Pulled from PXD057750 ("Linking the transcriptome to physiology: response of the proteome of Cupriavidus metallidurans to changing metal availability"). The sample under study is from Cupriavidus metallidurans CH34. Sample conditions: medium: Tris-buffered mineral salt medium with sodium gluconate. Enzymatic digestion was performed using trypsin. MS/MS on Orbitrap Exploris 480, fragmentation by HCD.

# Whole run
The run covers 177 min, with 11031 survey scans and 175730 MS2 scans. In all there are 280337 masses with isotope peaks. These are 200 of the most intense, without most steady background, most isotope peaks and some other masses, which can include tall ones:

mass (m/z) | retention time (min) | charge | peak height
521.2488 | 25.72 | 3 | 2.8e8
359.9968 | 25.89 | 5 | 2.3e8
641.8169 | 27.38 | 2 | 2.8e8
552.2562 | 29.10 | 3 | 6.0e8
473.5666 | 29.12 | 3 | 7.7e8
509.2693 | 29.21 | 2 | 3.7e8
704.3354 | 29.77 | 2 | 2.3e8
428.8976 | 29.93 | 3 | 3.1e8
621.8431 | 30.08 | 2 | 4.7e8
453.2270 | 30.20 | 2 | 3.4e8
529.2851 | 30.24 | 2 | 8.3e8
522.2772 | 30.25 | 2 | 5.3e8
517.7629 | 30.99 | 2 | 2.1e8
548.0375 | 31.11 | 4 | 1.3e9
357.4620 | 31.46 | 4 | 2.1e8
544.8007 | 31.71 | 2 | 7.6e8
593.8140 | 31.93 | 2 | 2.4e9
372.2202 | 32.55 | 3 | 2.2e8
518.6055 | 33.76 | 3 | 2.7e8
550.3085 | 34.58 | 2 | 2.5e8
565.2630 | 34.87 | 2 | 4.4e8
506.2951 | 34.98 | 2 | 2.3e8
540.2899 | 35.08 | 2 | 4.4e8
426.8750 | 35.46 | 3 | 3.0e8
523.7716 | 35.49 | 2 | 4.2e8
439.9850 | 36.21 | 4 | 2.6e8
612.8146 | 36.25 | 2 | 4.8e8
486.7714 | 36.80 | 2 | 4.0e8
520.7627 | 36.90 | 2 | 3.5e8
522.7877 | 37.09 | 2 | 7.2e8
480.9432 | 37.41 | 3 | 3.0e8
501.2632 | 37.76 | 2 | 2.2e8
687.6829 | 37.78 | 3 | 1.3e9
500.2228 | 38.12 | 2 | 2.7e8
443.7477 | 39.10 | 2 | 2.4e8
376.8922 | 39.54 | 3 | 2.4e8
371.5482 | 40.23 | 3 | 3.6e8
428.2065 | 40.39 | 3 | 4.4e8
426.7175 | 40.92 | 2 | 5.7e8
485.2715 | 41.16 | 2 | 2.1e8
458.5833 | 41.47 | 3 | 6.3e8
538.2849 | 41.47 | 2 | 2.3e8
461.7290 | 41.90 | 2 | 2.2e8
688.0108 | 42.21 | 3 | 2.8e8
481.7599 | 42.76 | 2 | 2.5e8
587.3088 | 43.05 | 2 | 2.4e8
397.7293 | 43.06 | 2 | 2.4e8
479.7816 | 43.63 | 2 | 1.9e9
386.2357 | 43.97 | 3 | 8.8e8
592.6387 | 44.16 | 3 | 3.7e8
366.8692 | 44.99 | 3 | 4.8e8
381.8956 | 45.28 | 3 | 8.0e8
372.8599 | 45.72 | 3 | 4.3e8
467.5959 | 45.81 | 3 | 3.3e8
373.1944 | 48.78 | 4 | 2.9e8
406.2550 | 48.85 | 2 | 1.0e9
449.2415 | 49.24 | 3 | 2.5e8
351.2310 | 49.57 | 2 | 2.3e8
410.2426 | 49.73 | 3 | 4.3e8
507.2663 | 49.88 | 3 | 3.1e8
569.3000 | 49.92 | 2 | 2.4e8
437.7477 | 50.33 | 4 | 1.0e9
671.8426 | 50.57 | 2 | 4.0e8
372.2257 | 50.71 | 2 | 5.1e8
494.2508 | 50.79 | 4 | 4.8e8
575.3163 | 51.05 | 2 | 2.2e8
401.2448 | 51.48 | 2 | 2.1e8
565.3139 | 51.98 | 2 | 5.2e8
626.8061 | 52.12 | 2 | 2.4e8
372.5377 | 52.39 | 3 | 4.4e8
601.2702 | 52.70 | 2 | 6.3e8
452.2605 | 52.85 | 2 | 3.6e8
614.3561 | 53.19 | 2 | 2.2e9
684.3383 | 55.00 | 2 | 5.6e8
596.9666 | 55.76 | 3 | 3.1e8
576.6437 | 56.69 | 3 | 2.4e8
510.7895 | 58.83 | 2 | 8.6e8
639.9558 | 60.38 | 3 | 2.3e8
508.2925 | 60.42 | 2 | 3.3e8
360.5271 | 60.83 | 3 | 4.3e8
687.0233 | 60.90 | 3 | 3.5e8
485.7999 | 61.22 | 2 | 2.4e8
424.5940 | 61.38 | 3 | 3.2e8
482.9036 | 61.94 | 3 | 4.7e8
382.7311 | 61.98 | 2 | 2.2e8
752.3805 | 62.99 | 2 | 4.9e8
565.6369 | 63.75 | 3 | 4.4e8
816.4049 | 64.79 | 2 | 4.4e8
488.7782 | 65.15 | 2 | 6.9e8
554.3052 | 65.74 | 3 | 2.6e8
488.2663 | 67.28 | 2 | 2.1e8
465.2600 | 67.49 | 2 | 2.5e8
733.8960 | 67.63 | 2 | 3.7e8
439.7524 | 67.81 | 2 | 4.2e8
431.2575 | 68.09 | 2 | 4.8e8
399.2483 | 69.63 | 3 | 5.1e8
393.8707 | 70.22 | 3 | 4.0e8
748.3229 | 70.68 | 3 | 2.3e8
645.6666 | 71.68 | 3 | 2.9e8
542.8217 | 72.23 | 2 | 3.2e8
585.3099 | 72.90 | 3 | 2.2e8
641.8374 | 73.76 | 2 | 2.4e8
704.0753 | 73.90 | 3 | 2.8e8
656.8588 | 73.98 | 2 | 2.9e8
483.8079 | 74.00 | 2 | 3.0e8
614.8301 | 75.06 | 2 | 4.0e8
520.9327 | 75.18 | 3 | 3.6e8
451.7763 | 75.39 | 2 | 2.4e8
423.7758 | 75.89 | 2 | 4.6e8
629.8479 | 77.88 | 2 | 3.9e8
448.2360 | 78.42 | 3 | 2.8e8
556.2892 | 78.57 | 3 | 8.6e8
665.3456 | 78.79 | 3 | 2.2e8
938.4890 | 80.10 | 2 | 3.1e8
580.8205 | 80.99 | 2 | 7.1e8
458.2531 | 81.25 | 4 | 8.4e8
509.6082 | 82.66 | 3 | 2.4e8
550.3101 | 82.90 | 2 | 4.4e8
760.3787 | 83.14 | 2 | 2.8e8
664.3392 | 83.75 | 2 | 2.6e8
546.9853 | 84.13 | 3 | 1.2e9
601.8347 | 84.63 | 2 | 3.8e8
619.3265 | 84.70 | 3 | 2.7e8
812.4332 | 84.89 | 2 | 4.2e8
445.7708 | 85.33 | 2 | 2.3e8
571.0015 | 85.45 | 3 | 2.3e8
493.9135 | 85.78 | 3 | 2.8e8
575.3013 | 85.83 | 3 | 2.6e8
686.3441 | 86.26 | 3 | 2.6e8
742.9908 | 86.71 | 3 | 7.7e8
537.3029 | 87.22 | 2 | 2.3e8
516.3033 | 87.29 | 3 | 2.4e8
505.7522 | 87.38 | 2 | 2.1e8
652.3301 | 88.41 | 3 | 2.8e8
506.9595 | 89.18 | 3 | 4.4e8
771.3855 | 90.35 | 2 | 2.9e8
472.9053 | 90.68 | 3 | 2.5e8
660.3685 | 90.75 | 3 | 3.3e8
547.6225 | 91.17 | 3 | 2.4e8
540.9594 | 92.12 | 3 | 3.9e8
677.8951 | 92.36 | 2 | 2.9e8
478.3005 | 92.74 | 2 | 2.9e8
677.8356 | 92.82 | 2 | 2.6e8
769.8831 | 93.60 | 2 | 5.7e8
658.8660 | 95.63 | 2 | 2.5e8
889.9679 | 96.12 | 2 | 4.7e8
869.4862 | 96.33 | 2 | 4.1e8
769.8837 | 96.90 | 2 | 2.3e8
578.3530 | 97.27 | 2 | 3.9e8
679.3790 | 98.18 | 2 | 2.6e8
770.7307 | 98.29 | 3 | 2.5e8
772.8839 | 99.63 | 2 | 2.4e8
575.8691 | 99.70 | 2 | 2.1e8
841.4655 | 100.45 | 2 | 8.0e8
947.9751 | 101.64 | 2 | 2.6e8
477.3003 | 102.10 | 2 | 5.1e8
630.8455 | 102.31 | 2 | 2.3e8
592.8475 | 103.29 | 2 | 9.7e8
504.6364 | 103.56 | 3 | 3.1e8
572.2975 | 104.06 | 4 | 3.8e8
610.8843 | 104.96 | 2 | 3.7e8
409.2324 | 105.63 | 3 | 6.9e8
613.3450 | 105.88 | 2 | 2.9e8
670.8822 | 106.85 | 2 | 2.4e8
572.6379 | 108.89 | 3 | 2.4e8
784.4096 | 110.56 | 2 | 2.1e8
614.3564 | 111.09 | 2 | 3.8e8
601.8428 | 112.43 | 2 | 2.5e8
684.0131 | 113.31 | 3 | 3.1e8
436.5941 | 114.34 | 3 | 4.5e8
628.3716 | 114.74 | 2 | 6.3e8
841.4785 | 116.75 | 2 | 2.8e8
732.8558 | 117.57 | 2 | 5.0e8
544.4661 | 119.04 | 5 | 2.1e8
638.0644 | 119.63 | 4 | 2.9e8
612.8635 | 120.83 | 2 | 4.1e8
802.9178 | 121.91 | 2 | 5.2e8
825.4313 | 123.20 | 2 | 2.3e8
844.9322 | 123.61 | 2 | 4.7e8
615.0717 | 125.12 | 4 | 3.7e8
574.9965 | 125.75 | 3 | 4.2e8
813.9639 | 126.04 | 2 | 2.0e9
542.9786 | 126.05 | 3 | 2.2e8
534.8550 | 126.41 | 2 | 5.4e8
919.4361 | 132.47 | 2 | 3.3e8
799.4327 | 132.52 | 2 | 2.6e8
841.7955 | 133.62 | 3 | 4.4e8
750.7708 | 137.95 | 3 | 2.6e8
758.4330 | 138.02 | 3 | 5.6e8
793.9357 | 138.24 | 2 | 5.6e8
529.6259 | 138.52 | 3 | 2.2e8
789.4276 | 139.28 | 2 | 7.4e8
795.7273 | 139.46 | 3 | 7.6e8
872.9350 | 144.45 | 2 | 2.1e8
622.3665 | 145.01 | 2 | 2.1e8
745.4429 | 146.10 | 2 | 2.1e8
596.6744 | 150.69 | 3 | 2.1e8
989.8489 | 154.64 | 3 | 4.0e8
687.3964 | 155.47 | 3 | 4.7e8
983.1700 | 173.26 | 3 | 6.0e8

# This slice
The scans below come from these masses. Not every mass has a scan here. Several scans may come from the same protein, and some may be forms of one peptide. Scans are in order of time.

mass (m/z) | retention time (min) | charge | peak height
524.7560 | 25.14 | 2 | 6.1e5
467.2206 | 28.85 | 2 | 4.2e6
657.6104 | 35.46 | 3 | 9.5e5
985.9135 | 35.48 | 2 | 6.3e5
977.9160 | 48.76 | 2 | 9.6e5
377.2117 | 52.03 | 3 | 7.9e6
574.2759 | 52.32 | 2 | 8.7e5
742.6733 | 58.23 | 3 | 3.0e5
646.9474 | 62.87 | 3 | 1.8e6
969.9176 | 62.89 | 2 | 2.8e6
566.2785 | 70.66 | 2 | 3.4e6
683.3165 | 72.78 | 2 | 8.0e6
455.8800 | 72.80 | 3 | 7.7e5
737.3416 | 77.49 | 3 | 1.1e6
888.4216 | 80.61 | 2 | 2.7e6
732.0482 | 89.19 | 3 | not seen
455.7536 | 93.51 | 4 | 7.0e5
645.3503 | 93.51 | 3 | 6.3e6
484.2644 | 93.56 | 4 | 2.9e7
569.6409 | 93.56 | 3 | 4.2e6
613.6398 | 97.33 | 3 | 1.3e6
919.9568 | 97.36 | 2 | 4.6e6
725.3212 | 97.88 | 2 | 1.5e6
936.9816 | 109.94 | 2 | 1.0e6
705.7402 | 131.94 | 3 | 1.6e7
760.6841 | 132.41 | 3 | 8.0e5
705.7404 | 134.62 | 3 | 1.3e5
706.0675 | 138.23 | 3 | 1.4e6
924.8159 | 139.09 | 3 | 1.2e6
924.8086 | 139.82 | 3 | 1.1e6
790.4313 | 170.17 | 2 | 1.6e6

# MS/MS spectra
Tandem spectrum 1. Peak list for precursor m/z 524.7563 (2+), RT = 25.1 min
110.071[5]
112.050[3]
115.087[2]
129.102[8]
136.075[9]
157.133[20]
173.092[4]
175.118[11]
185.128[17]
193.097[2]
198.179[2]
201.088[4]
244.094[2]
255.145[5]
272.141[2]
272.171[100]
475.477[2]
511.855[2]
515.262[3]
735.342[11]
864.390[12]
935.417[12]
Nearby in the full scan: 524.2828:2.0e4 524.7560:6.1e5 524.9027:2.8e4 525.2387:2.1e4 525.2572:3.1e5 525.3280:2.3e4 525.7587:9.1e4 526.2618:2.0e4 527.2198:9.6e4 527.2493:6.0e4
Matched peaks:
Imm-Y 136.08
a2 157.13
int. AE-CO 173.09
y1 175.12
b2 185.13
int. AE 201.09
int. QD 244.09
y2-NH3 255.15
y2 272.17
y4 515.26
y6 735.34
y7 864.39
y8 935.42
Proposed peptides: {"IAEGYQDPR": "99%"}
From: Aconitate hydratase B (acnB, Q1LCH1)

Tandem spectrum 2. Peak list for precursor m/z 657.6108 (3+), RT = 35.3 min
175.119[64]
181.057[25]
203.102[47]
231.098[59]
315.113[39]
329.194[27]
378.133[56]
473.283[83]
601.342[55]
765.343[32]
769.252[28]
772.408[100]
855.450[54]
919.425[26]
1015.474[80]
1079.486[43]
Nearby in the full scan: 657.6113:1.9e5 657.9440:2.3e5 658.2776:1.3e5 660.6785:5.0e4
Matched peaks:
y1 175.12
a2 203.10
b2 231.10
int. PGC[Carbamidomethyl] 315.11
b3 378.13
y4 473.28
y5 601.34
y7 772.41
y8-CH4SO 855.45
y9-CH4SO 1015.47
Proposed peptides: {"TEM[Oxidation]PGC[Carbamidomethyl]SLC[Carbamidomethyl]M[Oxidation]GNQAQVR": "99%"}
From: Aconitate hydratase B (acnB, Q1LCH1)

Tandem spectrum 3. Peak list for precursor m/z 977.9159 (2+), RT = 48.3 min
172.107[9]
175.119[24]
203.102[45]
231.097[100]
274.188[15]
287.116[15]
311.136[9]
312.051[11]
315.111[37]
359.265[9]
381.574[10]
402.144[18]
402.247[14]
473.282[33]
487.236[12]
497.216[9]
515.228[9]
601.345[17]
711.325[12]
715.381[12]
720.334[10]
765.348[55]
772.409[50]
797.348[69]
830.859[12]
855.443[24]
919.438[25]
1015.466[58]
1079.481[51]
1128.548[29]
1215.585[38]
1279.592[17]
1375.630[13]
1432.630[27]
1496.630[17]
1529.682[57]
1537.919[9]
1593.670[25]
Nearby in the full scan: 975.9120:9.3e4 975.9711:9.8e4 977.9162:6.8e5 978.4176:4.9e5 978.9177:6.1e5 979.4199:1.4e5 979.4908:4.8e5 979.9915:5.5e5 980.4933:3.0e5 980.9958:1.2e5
Compared with scan 2, this peptide measures about 15.99 Da lighter. Shared peaks include scan 2's b2, y1, y4, y5 and y7.
Matched peaks:
y1 175.12
a2 203.10
b2 231.10
y2 274.19
int. PGC[Carbamidomethyl] 315.11
int. PGC[Carbamidomethyl]S 402.14
y3 402.25
y4 473.28
int. PGC[Carbamidomethyl]SL 515.23
y5 601.35
y6 715.38
y14-CH4SO²⁺ 765.35
y7 772.41
y14²⁺ 797.35
y8-CH4SO 855.44
y8 919.44
y9 1079.48
y11-CH4SO 1215.59
y11 1279.59
y13 1496.63
y14 1593.67
Proposed peptides: {"TEMPGC[Carbamidomethyl]SLC[Carbamidomethyl]M[Oxidation]GNQAQVR": "99%"}
From: Aconitate hydratase B (acnB, Q1LCH1)

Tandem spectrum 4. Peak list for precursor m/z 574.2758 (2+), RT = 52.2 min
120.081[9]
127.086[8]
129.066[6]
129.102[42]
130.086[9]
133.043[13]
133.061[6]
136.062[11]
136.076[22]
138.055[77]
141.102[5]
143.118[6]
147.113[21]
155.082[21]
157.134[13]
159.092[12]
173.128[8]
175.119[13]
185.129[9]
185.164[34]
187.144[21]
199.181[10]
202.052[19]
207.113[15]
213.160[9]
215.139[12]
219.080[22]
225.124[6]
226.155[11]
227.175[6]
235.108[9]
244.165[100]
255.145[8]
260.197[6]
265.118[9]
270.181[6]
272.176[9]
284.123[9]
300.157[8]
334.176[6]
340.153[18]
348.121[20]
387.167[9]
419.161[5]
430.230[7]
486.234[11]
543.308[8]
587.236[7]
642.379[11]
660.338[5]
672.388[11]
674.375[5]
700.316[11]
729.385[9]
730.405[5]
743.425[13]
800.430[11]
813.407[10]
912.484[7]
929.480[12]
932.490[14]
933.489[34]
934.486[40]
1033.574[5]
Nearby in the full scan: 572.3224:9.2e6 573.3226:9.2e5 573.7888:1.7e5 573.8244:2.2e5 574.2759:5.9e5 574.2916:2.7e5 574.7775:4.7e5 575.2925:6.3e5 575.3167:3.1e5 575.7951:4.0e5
Matched peaks:
y1-H2O 129.10
y1-NH3 130.09
y1 147.11
b2-CH4SO 155.08
Imm-W 159.09
b2 219.08
y2-H2O 226.16
y2 244.17
b3-CH4SO 284.12
int. LAD 300.16
b3 348.12
int. EAW 387.17
b4 419.16
y4 430.23
int. WLAD 486.23
y5 543.31
b6-H2O 700.32
y6 729.39
y7 800.43
y8 929.48
Proposed peptides: {"AM[Oxidation]EAWLADPK": "99%"}
From: Aconitate hydratase B (acnB, Q1LCH1)

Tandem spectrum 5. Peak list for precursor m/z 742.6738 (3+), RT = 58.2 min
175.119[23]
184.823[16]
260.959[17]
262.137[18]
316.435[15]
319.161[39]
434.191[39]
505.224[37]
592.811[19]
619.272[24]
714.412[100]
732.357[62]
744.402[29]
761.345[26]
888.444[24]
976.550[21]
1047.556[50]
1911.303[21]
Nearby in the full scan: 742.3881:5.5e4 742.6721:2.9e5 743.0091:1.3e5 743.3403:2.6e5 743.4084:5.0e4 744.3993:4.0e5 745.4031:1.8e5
Matched peaks:
y2 262.14
y3 319.16
y4 434.19
y5 505.22
y6 619.27
y7 732.36
int. PNKEEY 761.35
y9 888.44
Proposed peptides: {"IPNKEEYM[Oxidation]ADMGVLNAN[Deamidated]GDK": "50%", "IPNKEEYMADM[Oxidation]GVLNAN[Deamidated]GDK": "40%"}
These differ only in where the modification sits.
From: Aconitate hydratase B (acnB, Q1LCH1)

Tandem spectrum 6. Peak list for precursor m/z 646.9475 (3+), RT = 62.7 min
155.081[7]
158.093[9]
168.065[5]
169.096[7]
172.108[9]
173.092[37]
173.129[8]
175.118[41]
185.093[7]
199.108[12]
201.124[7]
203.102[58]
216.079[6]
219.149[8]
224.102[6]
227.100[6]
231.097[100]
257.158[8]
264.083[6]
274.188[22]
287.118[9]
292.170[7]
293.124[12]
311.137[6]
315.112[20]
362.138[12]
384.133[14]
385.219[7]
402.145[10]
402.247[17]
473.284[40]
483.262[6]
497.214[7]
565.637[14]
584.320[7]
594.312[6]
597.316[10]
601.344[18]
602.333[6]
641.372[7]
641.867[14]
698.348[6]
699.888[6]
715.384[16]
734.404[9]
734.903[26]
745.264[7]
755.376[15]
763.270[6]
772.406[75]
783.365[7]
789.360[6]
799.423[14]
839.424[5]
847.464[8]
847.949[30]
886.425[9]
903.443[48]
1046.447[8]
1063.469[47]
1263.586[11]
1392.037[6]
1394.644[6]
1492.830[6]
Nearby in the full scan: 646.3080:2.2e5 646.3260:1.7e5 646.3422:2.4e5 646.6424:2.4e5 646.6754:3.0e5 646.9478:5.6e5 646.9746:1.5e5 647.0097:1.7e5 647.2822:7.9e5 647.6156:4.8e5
Against scan 3, the neutral mass is about 16.00 Da lighter. Recurring here: that scan's b2, y1, y2, y3, y4, y5, y6 and y7. Moved by the same mass, divided by the ion's charge: that scan's y8 to 903.44, y9 to 1063.47, y11 to 1263.59, y14²⁺ to 789.36.
Matched peaks:
int. PG 155.08
y1-NH3 158.09
int. SL-CO 173.13
y1 175.12
int. SL 201.12
a2 203.10
b2 231.10
y2-NH3 257.16
y2 274.19
int. PGC[Carbamidomethyl] 315.11
b3 362.14
y3-NH3 385.22
int. PGC[Carbamidomethyl]S 402.15
y3 402.25
y4 473.28
y5-NH3 584.32
y5 601.34
y6-NH3 698.35
y6 715.38
b7-H2O 745.26
y7-NH3 755.38
b7 763.27
y7 772.41
y14²⁺ 789.36
y8-NH3 886.43
y8 903.44
y9-NH3 1046.45
y9 1063.47
y11 1263.59
Proposed peptides: {"TEMPGC[Carbamidomethyl]SLC[Carbamidomethyl]MGNQAQVR": "99%"}
From: Aconitate hydratase B (acnB, Q1LCH1)

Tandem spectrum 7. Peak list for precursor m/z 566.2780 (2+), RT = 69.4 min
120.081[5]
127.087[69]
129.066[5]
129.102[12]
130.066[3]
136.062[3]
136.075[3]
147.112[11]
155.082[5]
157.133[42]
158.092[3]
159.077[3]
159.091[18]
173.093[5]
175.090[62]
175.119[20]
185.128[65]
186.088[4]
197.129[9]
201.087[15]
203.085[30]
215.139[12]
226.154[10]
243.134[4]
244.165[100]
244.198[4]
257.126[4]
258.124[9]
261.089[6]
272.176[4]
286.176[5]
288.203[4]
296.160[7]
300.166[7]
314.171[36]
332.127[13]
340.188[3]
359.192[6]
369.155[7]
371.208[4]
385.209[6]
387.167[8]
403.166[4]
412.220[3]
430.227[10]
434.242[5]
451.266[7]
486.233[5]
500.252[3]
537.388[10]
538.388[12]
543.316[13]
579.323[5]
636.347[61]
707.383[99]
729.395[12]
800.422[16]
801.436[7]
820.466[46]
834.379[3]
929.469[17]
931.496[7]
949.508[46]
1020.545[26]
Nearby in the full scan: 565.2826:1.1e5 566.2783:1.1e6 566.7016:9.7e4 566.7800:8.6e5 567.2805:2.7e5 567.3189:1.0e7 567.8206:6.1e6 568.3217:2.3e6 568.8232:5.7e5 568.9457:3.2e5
Against scan 4, this peptide measures about 16.00 Da lighter. The peaks in common include scan 4's y1, y2, y4, y5, y6, y7 and y8. Moved by the same mass: scan 4's b2 to 203.09, b3 to 332.13, b4 to 403.17.
Matched peaks:
y1-H2O 129.10
y1 147.11
Imm-W 159.09
a2 175.09
b2 203.09
y2-H2O 226.15
y2 244.17
b3 332.13
y3 359.19
int. EAW-H2O 369.16
int. AWL 371.21
int. EAW 387.17
b4 403.17
y4-H2O 412.22
y4 430.23
int. WLAD 486.23
int. EAWL 500.25
y5 543.32
y6 729.40
y7 800.42
y8 929.47
Proposed peptides: {"AMEAWLADPK": "99%"}
From: Aconitate hydratase B (acnB, Q1LCH1)

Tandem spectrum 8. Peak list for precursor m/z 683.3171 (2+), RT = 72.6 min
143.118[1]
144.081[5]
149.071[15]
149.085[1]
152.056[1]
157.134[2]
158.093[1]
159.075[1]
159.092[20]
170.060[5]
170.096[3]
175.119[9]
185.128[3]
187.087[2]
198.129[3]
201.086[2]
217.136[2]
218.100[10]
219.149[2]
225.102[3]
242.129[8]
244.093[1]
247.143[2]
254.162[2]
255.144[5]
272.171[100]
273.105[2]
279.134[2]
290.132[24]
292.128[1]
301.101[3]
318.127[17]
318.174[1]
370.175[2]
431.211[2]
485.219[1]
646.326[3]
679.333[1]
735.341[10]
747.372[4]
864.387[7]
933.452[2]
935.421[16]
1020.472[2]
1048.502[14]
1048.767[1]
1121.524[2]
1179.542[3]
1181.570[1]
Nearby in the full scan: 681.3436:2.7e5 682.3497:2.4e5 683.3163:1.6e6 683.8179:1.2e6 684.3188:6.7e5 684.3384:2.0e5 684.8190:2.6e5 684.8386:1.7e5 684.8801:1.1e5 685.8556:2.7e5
Compared with scan 1, the neutral mass is about 317.12 Da heavier. The peaks in common include that scan's y1, y2, y6, y7 and y8.
Matched peaks:
int. IA-CO 157.13
y1-NH3 158.09
Imm-W 159.09
y1 175.12
int. IA 185.13
int. AE 201.09
int. QD 244.09
y2-H2O 254.16
y2-NH3 255.14
y2 272.17
a2 290.13
int. YQ 292.13
b2 318.13
y3-NH3 370.18
b3 431.21
y6 735.34
y7 864.39
y8 935.42
y9 1048.50
y10 1179.54
Proposed peptides: {"WMIAEGYQDPR": "99%"}
From: Aconitate hydratase B (acnB, Q1LCH1)

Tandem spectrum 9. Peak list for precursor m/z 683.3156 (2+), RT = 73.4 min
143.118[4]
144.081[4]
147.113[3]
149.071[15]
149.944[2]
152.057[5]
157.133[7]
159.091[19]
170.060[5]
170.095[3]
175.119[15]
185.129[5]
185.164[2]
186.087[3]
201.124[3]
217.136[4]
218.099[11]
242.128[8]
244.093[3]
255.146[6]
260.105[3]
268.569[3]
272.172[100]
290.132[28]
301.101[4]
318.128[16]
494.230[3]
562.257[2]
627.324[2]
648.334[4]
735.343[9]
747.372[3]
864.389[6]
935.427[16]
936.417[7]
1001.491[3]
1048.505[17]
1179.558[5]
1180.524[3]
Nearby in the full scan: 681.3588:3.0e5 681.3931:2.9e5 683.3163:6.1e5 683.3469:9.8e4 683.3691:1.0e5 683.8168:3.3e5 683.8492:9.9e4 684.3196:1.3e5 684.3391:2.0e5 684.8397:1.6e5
Same precursor as scan 8. The peaks in common include scan 8's b2, y1, y2, y6, y7, y8, y9 and y10.
Matched peaks:
int. IA-CO 157.13
Imm-W 159.09
y1 175.12
int. IA 185.13
int. QD 244.09
y2-NH3 255.15
y2 272.17
a2 290.13
b2 318.13
y6 735.34
y7 864.39
y8 935.43
y9 1048.51
y10 1179.56
Proposed peptides: {"WMIAEGYQDPR": "99%"}
From: Aconitate hydratase B (acnB, Q1LCH1)

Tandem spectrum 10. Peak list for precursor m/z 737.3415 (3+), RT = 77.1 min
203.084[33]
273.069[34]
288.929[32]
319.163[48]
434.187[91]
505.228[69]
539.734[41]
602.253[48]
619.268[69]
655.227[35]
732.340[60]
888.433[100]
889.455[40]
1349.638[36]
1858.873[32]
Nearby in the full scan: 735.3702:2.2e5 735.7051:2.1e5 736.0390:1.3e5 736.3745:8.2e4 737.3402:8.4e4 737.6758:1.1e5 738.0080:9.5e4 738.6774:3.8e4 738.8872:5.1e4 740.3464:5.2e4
Matched peaks:
int. MA 203.08
y3 319.16
y4 434.19
y5 505.23
y6-NH3 602.25
y6 619.27
y7 732.34
y9 888.43
Proposed peptides: {"IPNKEEYMADMGVLNAN[Deamidated]GDK": "90%"}
From: Aconitate hydratase B (acnB, Q1LCH1)

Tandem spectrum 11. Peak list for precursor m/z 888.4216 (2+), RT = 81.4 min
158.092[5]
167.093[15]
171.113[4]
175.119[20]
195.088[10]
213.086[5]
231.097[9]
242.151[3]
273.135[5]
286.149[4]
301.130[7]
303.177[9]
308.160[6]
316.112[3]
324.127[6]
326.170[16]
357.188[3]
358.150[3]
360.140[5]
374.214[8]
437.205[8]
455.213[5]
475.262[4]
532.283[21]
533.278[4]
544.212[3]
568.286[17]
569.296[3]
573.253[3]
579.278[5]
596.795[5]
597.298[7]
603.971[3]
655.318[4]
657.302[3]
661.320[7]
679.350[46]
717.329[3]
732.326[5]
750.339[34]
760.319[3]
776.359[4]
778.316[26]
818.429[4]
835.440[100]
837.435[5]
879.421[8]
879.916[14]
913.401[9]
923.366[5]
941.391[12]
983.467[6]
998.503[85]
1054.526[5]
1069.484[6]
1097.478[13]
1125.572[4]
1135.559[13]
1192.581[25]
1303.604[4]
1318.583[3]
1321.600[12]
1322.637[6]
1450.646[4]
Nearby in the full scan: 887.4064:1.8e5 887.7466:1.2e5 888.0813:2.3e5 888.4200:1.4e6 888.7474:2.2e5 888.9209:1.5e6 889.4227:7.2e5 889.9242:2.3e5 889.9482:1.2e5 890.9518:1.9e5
Matched peaks:
y1-NH3 158.09
int. GH-CO 167.09
y1 175.12
int. GH 195.09
int. TE-H2O 213.09
int. TE 231.10
int. HY-CO 273.14
y3-NH3 286.15
int. HY 301.13
y3 303.18
b3-H2O 308.16
int. EEG 316.11
int. EGH 324.13
b3 326.17
y4-NH3 357.19
int. GHY 358.15
int. TEE 360.14
y4 374.21
b4-H2O 437.21
b4 455.21
y5 475.26
y6 532.28
y11²⁺ 568.29
y12²⁺ 596.80
y12²⁺+i 597.30
y13²⁺ 661.32
y7 679.35
y14-NH3²⁺ 717.33
b7-H2O 760.32
y15²⁺ 776.36
y9 835.44
prec-H2O²⁺ 879.42
prec-H2O²⁺+i 879.92
a8 913.40
b8 941.39
y10 998.50
b10 1097.48
y11 1135.56
y12 1192.58
y13-H2O 1303.60
Proposed peptides: {"[Gln->pyro-Glu]-QLTEEGHYGVFGTAGAR": "99%"}
From: Aconitate hydratase B (acnB, Q1LCH1)

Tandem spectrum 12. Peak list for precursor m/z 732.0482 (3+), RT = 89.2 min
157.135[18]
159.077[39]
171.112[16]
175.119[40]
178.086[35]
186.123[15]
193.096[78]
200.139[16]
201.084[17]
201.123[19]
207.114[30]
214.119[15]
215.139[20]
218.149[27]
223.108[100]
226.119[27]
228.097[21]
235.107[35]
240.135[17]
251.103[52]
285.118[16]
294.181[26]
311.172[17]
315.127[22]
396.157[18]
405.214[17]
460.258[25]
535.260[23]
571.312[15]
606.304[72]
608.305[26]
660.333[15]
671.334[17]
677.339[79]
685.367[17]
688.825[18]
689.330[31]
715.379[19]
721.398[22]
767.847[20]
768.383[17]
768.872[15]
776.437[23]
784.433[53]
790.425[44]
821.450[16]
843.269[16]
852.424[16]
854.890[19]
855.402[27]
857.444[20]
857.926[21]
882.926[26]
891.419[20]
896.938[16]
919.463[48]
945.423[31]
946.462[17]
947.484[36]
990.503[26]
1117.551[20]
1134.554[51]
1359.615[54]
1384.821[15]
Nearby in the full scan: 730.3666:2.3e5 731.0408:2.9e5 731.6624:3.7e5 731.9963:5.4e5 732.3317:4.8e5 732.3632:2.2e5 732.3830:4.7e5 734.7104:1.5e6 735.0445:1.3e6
Matched peaks:
b2 171.11
y1 175.12
y4 535.26
b5 571.31
y5 606.30
y6 677.34
b6 685.37
b7 784.43
y7 790.43
y8 919.46
b8 947.48
y9 990.50
y11 1134.55
Proposed peptides: {"LGK[Carbamidomethyl]NTNVYLGSAELAAIC[Carbamidomethyl]SR": "55%", "[Carbamidomethyl]-LGKNTNVYLGSAELAAIC[Carbamidomethyl]SR": "15%"}
These differ only in where the modification sits.
From: Aconitate hydratase B (acnB, Q1LCH1), if the peptide is right

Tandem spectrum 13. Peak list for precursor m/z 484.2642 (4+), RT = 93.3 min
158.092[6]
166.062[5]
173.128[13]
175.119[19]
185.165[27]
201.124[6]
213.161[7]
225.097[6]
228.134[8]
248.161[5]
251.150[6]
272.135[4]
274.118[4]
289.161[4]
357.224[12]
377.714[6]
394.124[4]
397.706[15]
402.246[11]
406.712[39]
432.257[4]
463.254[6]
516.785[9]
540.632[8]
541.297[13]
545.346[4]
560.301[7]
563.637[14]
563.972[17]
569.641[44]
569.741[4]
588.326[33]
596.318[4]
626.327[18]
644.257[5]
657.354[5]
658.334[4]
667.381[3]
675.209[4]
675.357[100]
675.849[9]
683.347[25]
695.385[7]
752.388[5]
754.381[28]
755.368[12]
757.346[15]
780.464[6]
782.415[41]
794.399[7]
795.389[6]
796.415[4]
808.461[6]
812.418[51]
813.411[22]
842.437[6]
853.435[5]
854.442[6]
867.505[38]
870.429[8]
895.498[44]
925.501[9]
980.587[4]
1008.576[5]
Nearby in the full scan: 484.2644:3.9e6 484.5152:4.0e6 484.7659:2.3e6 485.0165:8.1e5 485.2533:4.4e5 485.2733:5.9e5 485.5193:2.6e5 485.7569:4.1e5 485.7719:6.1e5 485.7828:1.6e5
Matched peaks:
y1-NH3 158.09
int. IS-CO 173.13
y1 175.12
int. VI-CO 185.17
int. IS 201.12
int. VI 213.16
int. HS 225.10
b3 228.13
int. IH 251.15
y2-NH3 272.14
int. SW 274.12
y2 289.16
int. SLR 357.22
y6-H2O²⁺ 397.71
y3 402.25
y6²⁺ 406.71
y7²⁺ 463.25
y14³⁺ 540.63
y9²⁺ 541.30
y15³⁺ 569.64
y4 588.33
y5-H2O 657.35
y5-NH3 658.33
y5 675.36
y12²⁺ 675.85
y6-H2O 794.40
y6-NH3 795.39
y6 812.42
y7 925.50
Proposed peptides: {"GGISLRPGDGVIHSWLNR": "99%"}
From: Aconitate hydratase B (acnB, Q1LCH1)

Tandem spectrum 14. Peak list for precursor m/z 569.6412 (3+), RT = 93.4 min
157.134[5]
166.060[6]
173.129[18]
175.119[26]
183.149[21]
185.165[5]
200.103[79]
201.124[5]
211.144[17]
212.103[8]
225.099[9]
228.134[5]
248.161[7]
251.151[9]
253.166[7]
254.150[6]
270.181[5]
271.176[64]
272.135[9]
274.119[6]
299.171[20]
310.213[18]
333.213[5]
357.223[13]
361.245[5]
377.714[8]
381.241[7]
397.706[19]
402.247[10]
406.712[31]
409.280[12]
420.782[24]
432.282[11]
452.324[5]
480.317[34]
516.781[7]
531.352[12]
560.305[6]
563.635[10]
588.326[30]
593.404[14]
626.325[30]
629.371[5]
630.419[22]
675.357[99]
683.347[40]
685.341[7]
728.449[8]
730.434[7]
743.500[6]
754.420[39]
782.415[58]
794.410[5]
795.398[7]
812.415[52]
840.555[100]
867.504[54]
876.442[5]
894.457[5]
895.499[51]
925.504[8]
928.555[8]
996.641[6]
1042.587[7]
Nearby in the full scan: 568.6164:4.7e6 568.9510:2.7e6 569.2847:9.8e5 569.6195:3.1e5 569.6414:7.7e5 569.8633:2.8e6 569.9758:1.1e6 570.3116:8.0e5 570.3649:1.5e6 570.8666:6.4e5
Compared with scan 13, this peptide measures about 227.13 Da lighter. The two peak together, so the shorter may have broken off the longer in the ion source. The peaks in common include scan 13's y1, y3, y4, y5, y6, y6²⁺ and y7.
Matched peaks:
a2 173.13
y1 175.12
b2 201.12
int. HS 225.10
int. LN 228.13
int. IH 251.15
int. GVI 270.18
y2-NH3 272.14
int. SW 274.12
b3 357.22
y6-H2O²⁺ 397.71
y3 402.25
y6²⁺ 406.71
b10²⁺ 516.78
b11²⁺ 560.31
prec-H2O³⁺ 563.64
y4 588.33
b6 626.33
y5 675.36
b7 683.35
a8 754.42
b8 782.42
y6-H2O 794.41
y6 812.42
a9 867.50
b9 895.50
y7 925.50
Proposed peptides: {"SLRPGDGVIHSWLNR": "99%"}
From: Aconitate hydratase B (acnB, Q1LCH1)

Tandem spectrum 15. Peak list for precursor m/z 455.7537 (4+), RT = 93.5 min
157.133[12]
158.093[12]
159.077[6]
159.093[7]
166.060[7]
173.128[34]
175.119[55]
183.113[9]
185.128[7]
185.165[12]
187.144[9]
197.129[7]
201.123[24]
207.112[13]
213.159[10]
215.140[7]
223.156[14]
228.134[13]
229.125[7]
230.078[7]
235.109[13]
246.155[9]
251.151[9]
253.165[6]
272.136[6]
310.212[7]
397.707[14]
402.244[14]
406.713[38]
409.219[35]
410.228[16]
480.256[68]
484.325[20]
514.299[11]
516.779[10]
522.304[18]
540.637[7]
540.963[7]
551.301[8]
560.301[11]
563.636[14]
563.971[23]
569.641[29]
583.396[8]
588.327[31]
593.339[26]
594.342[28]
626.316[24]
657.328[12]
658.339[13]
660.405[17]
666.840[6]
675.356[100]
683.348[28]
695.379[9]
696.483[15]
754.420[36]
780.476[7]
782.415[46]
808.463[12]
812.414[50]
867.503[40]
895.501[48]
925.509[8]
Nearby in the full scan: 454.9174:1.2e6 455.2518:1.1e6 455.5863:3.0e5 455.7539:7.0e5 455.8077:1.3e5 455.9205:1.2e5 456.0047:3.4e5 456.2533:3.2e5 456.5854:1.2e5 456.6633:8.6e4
Compared with scan 14, this peptide measures about 113.08 Da heavier. Shared peaks include scan 14's y1, y3, y4, y5, y6, y6²⁺ and y7. Moved by the same mass: that scan's b8 to 895.50 (b9 here).
Matched peaks:
y1-NH3 158.09
Imm-W 159.09
a2 173.13
y1 175.12
b2-H2O 183.11
int. VI-CO 185.17
b2 201.12
int. VI 213.16
int. IH-CO 223.16
int. LN 228.13
int. GDG 230.08
int. IH 251.15
y2-NH3 272.14
y6-H2O²⁺ 397.71
y3 402.24
y6²⁺ 406.71
y14³⁺ 540.64
y15³⁺ 569.64
y4 588.33
y5-NH3 658.34
y12-H2O²⁺ 666.84
y5 675.36
y6 812.41
a9 867.50
b9 895.50
y7 925.51
Proposed peptides: {"ISLRPGDGVIHSWLNR": "99%"}
From: Aconitate hydratase B (acnB, Q1LCH1)

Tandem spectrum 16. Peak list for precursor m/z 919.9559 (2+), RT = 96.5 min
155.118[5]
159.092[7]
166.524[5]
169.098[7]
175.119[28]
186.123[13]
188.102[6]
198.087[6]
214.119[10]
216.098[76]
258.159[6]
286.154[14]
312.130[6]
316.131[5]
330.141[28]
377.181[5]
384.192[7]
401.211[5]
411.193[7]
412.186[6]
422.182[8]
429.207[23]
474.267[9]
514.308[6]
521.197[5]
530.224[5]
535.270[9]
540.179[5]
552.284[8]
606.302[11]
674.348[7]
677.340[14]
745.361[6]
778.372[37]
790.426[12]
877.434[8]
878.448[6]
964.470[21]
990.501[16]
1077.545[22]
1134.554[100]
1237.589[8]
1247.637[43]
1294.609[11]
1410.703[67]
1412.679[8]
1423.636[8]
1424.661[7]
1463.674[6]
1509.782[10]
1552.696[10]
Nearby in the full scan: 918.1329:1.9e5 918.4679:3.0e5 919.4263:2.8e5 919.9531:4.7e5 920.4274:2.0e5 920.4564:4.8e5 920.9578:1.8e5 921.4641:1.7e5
Matched peaks:
y1 175.12
int. NV-CO 186.12
a2 188.10
b2-H2O 198.09
int. NV 214.12
b2 216.10
b3-H2O 312.13
b3 330.14
int. NVY 377.18
b4-H2O 411.19
b4-NH3 412.19
y3 422.18
b4 429.21
y4 535.27
y5 606.30
y6 677.34
b7-NH3 745.36
y7 790.43
y9 990.50
y10 1077.55
y11 1134.55
y12 1247.64
y13 1410.70
y14 1509.78
Proposed peptides: {"NTNVYLGSAELAAIC[Carbamidomethyl]SR": "99%"}
From: Aconitate hydratase B (acnB, Q1LCH1)
Likely interfering peptide: VWEEGC[Carbamidomethyl]LSVPEVYDR (2+), giving b2 286.15, y6 778.37, y8 964.47, y10 1237.59, y11 1294.61, y13 1552.70

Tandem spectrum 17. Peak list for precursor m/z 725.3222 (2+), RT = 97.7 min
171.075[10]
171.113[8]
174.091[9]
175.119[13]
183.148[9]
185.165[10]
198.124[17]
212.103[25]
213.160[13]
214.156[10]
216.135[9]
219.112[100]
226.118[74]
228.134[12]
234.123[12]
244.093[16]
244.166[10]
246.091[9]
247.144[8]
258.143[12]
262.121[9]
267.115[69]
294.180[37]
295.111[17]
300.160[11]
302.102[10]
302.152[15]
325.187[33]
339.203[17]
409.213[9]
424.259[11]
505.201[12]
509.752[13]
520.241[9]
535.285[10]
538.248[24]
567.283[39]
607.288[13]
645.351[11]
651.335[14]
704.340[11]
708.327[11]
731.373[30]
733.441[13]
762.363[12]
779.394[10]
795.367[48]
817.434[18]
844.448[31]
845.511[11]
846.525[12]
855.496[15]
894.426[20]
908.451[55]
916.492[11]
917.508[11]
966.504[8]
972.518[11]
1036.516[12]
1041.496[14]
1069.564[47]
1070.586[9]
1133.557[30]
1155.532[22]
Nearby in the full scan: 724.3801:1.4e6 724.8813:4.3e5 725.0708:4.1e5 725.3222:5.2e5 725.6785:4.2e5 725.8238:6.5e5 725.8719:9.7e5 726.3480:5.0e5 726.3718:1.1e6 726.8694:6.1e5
Matched peaks:
a2 267.12
y2 294.18
b2 295.11
y3 409.21
int. NFDQ 505.20
y4-H2O 520.24
y4 538.25
y5 651.34
y6-NH3 762.36
y6 779.39
y7 894.43
y8 1041.50
y9 1155.53
Proposed peptides: {"YMNFDQIEDFK": "99%"}
From: Aconitate hydratase B (acnB, Q1LCH1)
Likely interfering peptide: FGIPQISTGDM[Oxidation]LR (2+), giving y1 175.12, y5 607.29, y7 795.37, y8 908.45, y9 1036.52, y10 1133.56

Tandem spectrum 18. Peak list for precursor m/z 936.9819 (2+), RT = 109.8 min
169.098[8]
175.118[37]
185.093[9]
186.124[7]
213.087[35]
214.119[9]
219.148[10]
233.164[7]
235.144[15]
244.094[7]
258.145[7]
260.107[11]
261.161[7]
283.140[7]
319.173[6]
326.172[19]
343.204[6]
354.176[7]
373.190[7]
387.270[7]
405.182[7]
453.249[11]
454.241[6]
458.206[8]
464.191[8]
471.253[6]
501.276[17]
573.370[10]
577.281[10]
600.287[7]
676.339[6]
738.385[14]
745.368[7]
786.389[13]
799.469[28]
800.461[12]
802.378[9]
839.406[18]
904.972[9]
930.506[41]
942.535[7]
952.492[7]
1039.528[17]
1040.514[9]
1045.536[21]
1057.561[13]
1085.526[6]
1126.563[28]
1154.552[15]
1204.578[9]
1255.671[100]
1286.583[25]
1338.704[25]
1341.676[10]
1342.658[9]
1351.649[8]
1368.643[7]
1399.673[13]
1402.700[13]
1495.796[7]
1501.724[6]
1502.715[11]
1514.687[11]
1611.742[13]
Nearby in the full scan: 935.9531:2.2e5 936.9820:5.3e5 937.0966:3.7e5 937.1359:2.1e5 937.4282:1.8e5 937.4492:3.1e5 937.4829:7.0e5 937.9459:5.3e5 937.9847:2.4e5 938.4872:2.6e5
Matched peaks:
y1 175.12
a3 186.12
b3 214.12
int. TGV 258.15
int. PLD 326.17
b5-H2O 354.18
y3 387.27
int. TGVM[Oxidation] 405.18
b6-H2O 453.25
b6 471.25
y5 573.37
b7-H2O 600.29
y7 799.47
y8 930.51
y9 1045.54
y11 1255.67
y12-CH4SO 1338.70
y12 1402.70
Proposed peptides: {"AAATGVM[Oxidation]PLDMPESVLVR": "99%"}
From: Aconitate hydratase B (acnB, Q1LCH1)

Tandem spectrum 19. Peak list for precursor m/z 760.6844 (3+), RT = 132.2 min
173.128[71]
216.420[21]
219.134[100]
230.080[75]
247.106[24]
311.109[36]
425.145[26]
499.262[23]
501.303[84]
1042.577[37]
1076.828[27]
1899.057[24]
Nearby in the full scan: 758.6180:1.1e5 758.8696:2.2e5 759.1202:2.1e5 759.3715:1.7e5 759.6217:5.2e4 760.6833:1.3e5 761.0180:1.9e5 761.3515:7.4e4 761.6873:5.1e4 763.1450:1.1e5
Matched peaks:
y2 219.13
b2-CH4SO 247.11
b2 311.11
b3 425.15
Proposed peptides: {"YM[Oxidation]NFDQIEDFKEVADTVSI": "60%"}
From: Aconitate hydratase B (acnB, Q1LCH1), if the peptide is right

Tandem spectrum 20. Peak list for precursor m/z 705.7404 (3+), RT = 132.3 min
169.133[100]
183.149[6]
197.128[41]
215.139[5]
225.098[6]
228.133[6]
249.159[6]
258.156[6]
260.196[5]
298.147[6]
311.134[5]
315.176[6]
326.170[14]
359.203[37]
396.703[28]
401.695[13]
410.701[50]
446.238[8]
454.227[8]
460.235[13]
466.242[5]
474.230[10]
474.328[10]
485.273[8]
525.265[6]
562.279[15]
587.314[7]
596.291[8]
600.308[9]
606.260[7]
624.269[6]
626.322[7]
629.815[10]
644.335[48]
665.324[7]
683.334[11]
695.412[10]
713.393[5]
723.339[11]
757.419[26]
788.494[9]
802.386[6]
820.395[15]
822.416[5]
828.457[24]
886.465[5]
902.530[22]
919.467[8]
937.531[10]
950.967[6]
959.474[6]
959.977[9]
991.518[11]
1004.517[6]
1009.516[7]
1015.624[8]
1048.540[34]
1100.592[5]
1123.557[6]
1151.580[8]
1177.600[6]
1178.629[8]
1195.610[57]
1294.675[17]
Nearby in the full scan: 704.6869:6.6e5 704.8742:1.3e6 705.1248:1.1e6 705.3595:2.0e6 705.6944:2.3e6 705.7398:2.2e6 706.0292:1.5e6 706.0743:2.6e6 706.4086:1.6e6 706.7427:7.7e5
Matched peaks:
b2 228.13
y2 260.20
y4 474.33
b4 485.27
b6 695.41
y7 788.49
y8 902.53
b8 937.53
y9 1015.62
b9 1100.59
Proposed peptides: {"LNKEPIIEYINSNITLLK": "90%"}
From: Aconitate hydratase B (acnB, Q1LCH1)

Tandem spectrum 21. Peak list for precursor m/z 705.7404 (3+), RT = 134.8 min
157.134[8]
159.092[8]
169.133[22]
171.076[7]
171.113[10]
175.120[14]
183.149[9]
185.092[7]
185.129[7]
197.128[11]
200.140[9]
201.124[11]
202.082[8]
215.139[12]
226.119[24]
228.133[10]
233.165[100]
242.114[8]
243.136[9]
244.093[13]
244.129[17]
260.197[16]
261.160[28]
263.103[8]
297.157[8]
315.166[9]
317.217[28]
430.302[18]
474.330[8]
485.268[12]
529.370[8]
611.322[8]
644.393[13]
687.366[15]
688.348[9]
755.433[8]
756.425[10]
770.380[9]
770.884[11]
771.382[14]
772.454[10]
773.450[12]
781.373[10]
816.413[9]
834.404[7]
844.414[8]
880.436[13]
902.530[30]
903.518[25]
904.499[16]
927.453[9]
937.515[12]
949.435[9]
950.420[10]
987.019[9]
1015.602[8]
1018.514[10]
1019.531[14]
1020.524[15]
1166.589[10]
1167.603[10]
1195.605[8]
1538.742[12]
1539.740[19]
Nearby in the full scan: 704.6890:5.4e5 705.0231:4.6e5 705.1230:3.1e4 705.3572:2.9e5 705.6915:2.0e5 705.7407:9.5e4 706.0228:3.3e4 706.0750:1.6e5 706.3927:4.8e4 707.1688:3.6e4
Same precursor as scan 20, but 3 min later. The peaks in common include scan 20's b2, b4, y2, y4, y8 and y9.
Matched peaks:
a2 200.14
b2 228.13
b4²⁺ 243.14
y2 260.20
y4 474.33
b4 485.27
y8 902.53
y9 1015.60
Proposed peptides: {"LNKEPIIEYINSNITLLK": "90%"}
From: Aconitate hydratase B (acnB, Q1LCH1)

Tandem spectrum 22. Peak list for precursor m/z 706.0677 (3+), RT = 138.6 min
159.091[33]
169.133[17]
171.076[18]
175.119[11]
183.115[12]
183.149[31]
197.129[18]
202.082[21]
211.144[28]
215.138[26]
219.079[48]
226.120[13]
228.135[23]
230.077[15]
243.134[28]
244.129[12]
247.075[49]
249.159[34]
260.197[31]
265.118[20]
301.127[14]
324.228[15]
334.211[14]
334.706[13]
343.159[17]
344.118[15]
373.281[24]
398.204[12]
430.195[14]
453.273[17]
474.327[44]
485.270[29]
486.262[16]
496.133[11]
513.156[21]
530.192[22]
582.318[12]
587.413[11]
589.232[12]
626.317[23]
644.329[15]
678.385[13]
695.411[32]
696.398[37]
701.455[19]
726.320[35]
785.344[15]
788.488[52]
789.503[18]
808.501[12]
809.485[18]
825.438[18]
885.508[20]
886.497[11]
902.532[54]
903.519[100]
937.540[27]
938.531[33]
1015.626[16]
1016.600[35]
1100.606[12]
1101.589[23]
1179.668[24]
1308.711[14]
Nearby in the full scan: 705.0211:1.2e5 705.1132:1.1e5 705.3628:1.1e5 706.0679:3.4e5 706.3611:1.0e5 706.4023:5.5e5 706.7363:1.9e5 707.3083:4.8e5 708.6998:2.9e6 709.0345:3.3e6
Against scan 20, the neutral mass is about 0.98 Da heavier. The peaks in common include scan 20's b2, b4, b6, b8, b9, y2, y4 and y7. Shifted by that mass: scan 20's y8 to 903.52, y9 to 1016.60.
Matched peaks:
b2 228.14
y2 260.20
int. PII 324.23
y3 373.28
int. IN[Deamidated]SN 430.20
int. EPII 453.27
y4 474.33
b4 485.27
b5 582.32
y5 587.41
b6-NH3 678.39
b6 695.41
y6 701.46
y7 788.49
b7 808.50
y8-H2O 885.51
y8-NH3 886.50
y8 903.52
b8 937.54
y9 1016.60
b9 1100.61
y10 1179.67
y11 1308.71
Proposed peptides: {"LNKEPIIEYIN[Deamidated]SNITLLK": "98%"}
From: Aconitate hydratase B (acnB, Q1LCH1)

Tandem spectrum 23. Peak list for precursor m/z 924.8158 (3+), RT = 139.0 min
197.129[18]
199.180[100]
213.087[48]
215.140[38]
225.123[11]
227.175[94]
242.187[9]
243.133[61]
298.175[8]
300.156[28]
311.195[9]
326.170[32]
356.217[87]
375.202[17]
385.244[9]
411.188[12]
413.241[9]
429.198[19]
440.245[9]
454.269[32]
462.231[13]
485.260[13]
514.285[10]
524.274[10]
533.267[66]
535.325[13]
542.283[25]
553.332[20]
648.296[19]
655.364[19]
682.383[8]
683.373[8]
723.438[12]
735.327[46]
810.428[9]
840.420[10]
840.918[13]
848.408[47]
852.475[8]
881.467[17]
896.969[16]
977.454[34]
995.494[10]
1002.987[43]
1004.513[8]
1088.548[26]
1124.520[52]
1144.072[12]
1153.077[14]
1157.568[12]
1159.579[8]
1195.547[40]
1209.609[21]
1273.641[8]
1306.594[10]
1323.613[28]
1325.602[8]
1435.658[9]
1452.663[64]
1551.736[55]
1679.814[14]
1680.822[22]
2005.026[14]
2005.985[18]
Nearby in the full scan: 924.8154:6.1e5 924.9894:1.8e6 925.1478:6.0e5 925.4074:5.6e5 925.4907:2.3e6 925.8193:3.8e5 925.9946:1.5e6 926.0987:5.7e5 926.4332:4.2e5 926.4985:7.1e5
Matched peaks:
a2 199.18
int. PD 213.09
int. LE-CO 215.14
int. LE-H2O 225.12
b2 227.18
int. LK 242.19
int. LE 243.13
int. IEG 300.16
int. LPD 326.17
b3 356.22
y3 375.20
int. IEGL 413.24
int. EIEG 429.20
int. PDLK 454.27
y4 462.23
int. LEIE 485.26
y5 533.27
int. PDLKV 553.33
y6 648.30
b6 655.36
y7 735.33
y15²⁺ 840.42
y15²⁺+i 840.92
y8 848.41
y16²⁺ 896.97
y9 977.45
y18²⁺ 1002.99
y10 1124.52
y21-NH3²⁺ 1144.07
y11 1195.55
y23²⁺ 1273.64
y12-NH3 1306.59
y12 1323.61
y13-NH3 1435.66
y13 1452.66
y14 1551.74
y15 1679.81
y15+i 1680.82
y18 2005.03
Proposed peptides: {"ILEIEGLPDLKVEQAFELSDASAER": "99%"}
From: Aconitate hydratase B (acnB, Q1LCH1)

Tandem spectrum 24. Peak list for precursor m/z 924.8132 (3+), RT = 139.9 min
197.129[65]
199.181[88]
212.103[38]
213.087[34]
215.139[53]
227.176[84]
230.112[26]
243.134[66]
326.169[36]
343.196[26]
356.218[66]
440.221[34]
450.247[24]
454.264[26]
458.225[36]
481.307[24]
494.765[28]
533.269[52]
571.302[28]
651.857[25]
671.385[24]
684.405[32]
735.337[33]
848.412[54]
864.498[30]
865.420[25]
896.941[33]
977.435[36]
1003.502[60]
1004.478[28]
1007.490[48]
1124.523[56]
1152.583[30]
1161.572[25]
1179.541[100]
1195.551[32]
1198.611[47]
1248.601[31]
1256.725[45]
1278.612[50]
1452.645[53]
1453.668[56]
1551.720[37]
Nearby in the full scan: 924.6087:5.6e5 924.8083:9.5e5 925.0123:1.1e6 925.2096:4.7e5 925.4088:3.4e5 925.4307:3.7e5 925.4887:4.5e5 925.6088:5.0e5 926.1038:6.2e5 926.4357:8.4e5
Same precursor as scan 23. Shared peaks include that scan's y5, y7, y8, y9, y10, y11, y13 and y14.
Matched peaks:
a2 199.18
int. ASA-H2O 212.10
b2 227.18
int. ASA 230.11
int. LPD 326.17
b3 356.22
int. PDLK 454.26
y5 533.27
y7 735.34
y8 848.41
y16²⁺ 896.94
y9 977.44
y10 1124.52
y21²⁺ 1152.58
y11 1195.55
y13 1452.65
y14 1551.72
Proposed peptides: {"ILEIEGLPDLKVEQAFELSDASAER": "99%"}
From: Aconitate hydratase B (acnB, Q1LCH1)

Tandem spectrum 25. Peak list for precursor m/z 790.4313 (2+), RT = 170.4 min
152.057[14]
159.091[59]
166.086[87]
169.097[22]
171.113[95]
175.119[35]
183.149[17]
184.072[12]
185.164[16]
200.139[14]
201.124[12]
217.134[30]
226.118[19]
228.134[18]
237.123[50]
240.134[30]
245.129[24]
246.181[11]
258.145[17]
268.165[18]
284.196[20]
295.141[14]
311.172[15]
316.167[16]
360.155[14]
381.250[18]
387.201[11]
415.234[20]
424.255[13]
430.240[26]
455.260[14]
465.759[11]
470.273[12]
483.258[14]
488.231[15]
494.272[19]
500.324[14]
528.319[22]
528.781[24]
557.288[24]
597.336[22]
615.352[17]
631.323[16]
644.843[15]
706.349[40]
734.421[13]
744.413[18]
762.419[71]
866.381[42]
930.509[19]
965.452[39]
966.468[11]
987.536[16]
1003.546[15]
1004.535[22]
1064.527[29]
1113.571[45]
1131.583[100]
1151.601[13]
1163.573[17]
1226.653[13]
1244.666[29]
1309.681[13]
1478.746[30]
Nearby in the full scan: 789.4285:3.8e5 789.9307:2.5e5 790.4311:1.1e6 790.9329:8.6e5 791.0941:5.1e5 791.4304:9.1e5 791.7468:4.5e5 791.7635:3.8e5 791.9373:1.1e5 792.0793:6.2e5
Matched peaks:
y1 166.09
a2 217.13
int. PAG 226.12
y2 237.12
int. GIS-H2O 240.13
b2 245.13
int. GIS 258.15
int. PIG 268.17
int. IGI 284.20
int. FPA 316.17
int. PIGI 381.25
b4 415.23
int. PAGSGL 483.26
a5 500.32
b5 528.32
b6-H2O 597.34
b6 615.35
a7 734.42
b7-H2O 744.41
b7 762.42
b9 930.51
b10 987.54
b12-H2O 1113.57
b12 1131.58
b13-H2O 1226.65
b13 1244.67
Proposed peptides: {"FPIGISFPAGSGLVAF": "98%"}
From: Aconitate hydratase B (acnB, Q1LCH1)

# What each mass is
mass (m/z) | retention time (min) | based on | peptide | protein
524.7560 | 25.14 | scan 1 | IAEGYQDPR | acnB
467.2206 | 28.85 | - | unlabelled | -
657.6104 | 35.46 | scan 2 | TEM[Oxidation]PGC[Carbamidomethyl]SLC[Carbamidomethyl]M[Oxidation]GNQAQVR | acnB
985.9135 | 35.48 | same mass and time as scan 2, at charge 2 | TEM[Oxidation]PGC[Carbamidomethyl]SLC[Carbamidomethyl]M[Oxidation]GNQAQVR | acnB
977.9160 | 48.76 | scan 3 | TEMPGC[Carbamidomethyl]SLC[Carbamidomethyl]M[Oxidation]GNQAQVR | acnB
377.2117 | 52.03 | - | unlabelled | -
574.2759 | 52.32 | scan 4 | AM[Oxidation]EAWLADPK | acnB
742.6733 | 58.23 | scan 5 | IPNKEEYM[Oxidation]ADMGVLNAN[Deamidated]GDK (site uncertain) | acnB
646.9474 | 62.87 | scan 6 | TEMPGC[Carbamidomethyl]SLC[Carbamidomethyl]MGNQAQVR | acnB
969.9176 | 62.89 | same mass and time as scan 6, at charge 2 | TEMPGC[Carbamidomethyl]SLC[Carbamidomethyl]MGNQAQVR | acnB
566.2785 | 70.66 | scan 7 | AMEAWLADPK | acnB
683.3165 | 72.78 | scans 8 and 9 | WMIAEGYQDPR | acnB
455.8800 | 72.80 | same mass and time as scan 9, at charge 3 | WMIAEGYQDPR | acnB
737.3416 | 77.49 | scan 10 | IPNKEEYMADMGVLNAN[Deamidated]GDK | acnB
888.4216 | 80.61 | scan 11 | [Gln->pyro-Glu]-QLTEEGHYGVFGTAGAR | acnB
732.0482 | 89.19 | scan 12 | LGK[Carbamidomethyl]NTNVYLGSAELAAIC[Carbamidomethyl]SR (uncertain) | acnB, if the peptide is right
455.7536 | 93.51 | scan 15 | ISLRPGDGVIHSWLNR | acnB
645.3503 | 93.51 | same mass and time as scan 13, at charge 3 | GGISLRPGDGVIHSWLNR | acnB
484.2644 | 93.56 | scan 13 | GGISLRPGDGVIHSWLNR | acnB
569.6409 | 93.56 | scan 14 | SLRPGDGVIHSWLNR | acnB
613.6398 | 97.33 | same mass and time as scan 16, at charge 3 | NTNVYLGSAELAAIC[Carbamidomethyl]SR | acnB
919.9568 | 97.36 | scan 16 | NTNVYLGSAELAAIC[Carbamidomethyl]SR | acnB
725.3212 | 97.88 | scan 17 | YMNFDQIEDFK | acnB
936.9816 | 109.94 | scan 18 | AAATGVM[Oxidation]PLDMPESVLVR | acnB
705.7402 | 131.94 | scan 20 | LNKEPIIEYINSNITLLK | acnB
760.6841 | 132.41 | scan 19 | YM[Oxidation]NFDQIEDFKEVADTVSI (uncertain) | acnB, if the peptide is right
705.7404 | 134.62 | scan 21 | LNKEPIIEYINSNITLLK | acnB
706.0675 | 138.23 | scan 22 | LNKEPIIEYIN[Deamidated]SNITLLK | acnB
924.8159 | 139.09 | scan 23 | ILEIEGLPDLKVEQAFELSDASAER | acnB
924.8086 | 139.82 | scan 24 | ILEIEGLPDLKVEQAFELSDASAER | acnB
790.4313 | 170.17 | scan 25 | FPIGISFPAGSGLVAF | acnB

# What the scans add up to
- Scans 1, 2, 3, 4, 5, 6, 7, 8, 9, 10, 11, 13, 14, 15, 16, 17, 18, 20, 21, 22, 23, 24 and 25: 15 peptides of Aconitate hydratase B (acnB, Q1LCH1). These scans cover residues 471-488, 505-538, 581-605, 614-642, 650-659, 749-782, 802-818, 822-841 and 845-855 of its 863 residues. Scans 12 and 19 may belong here too.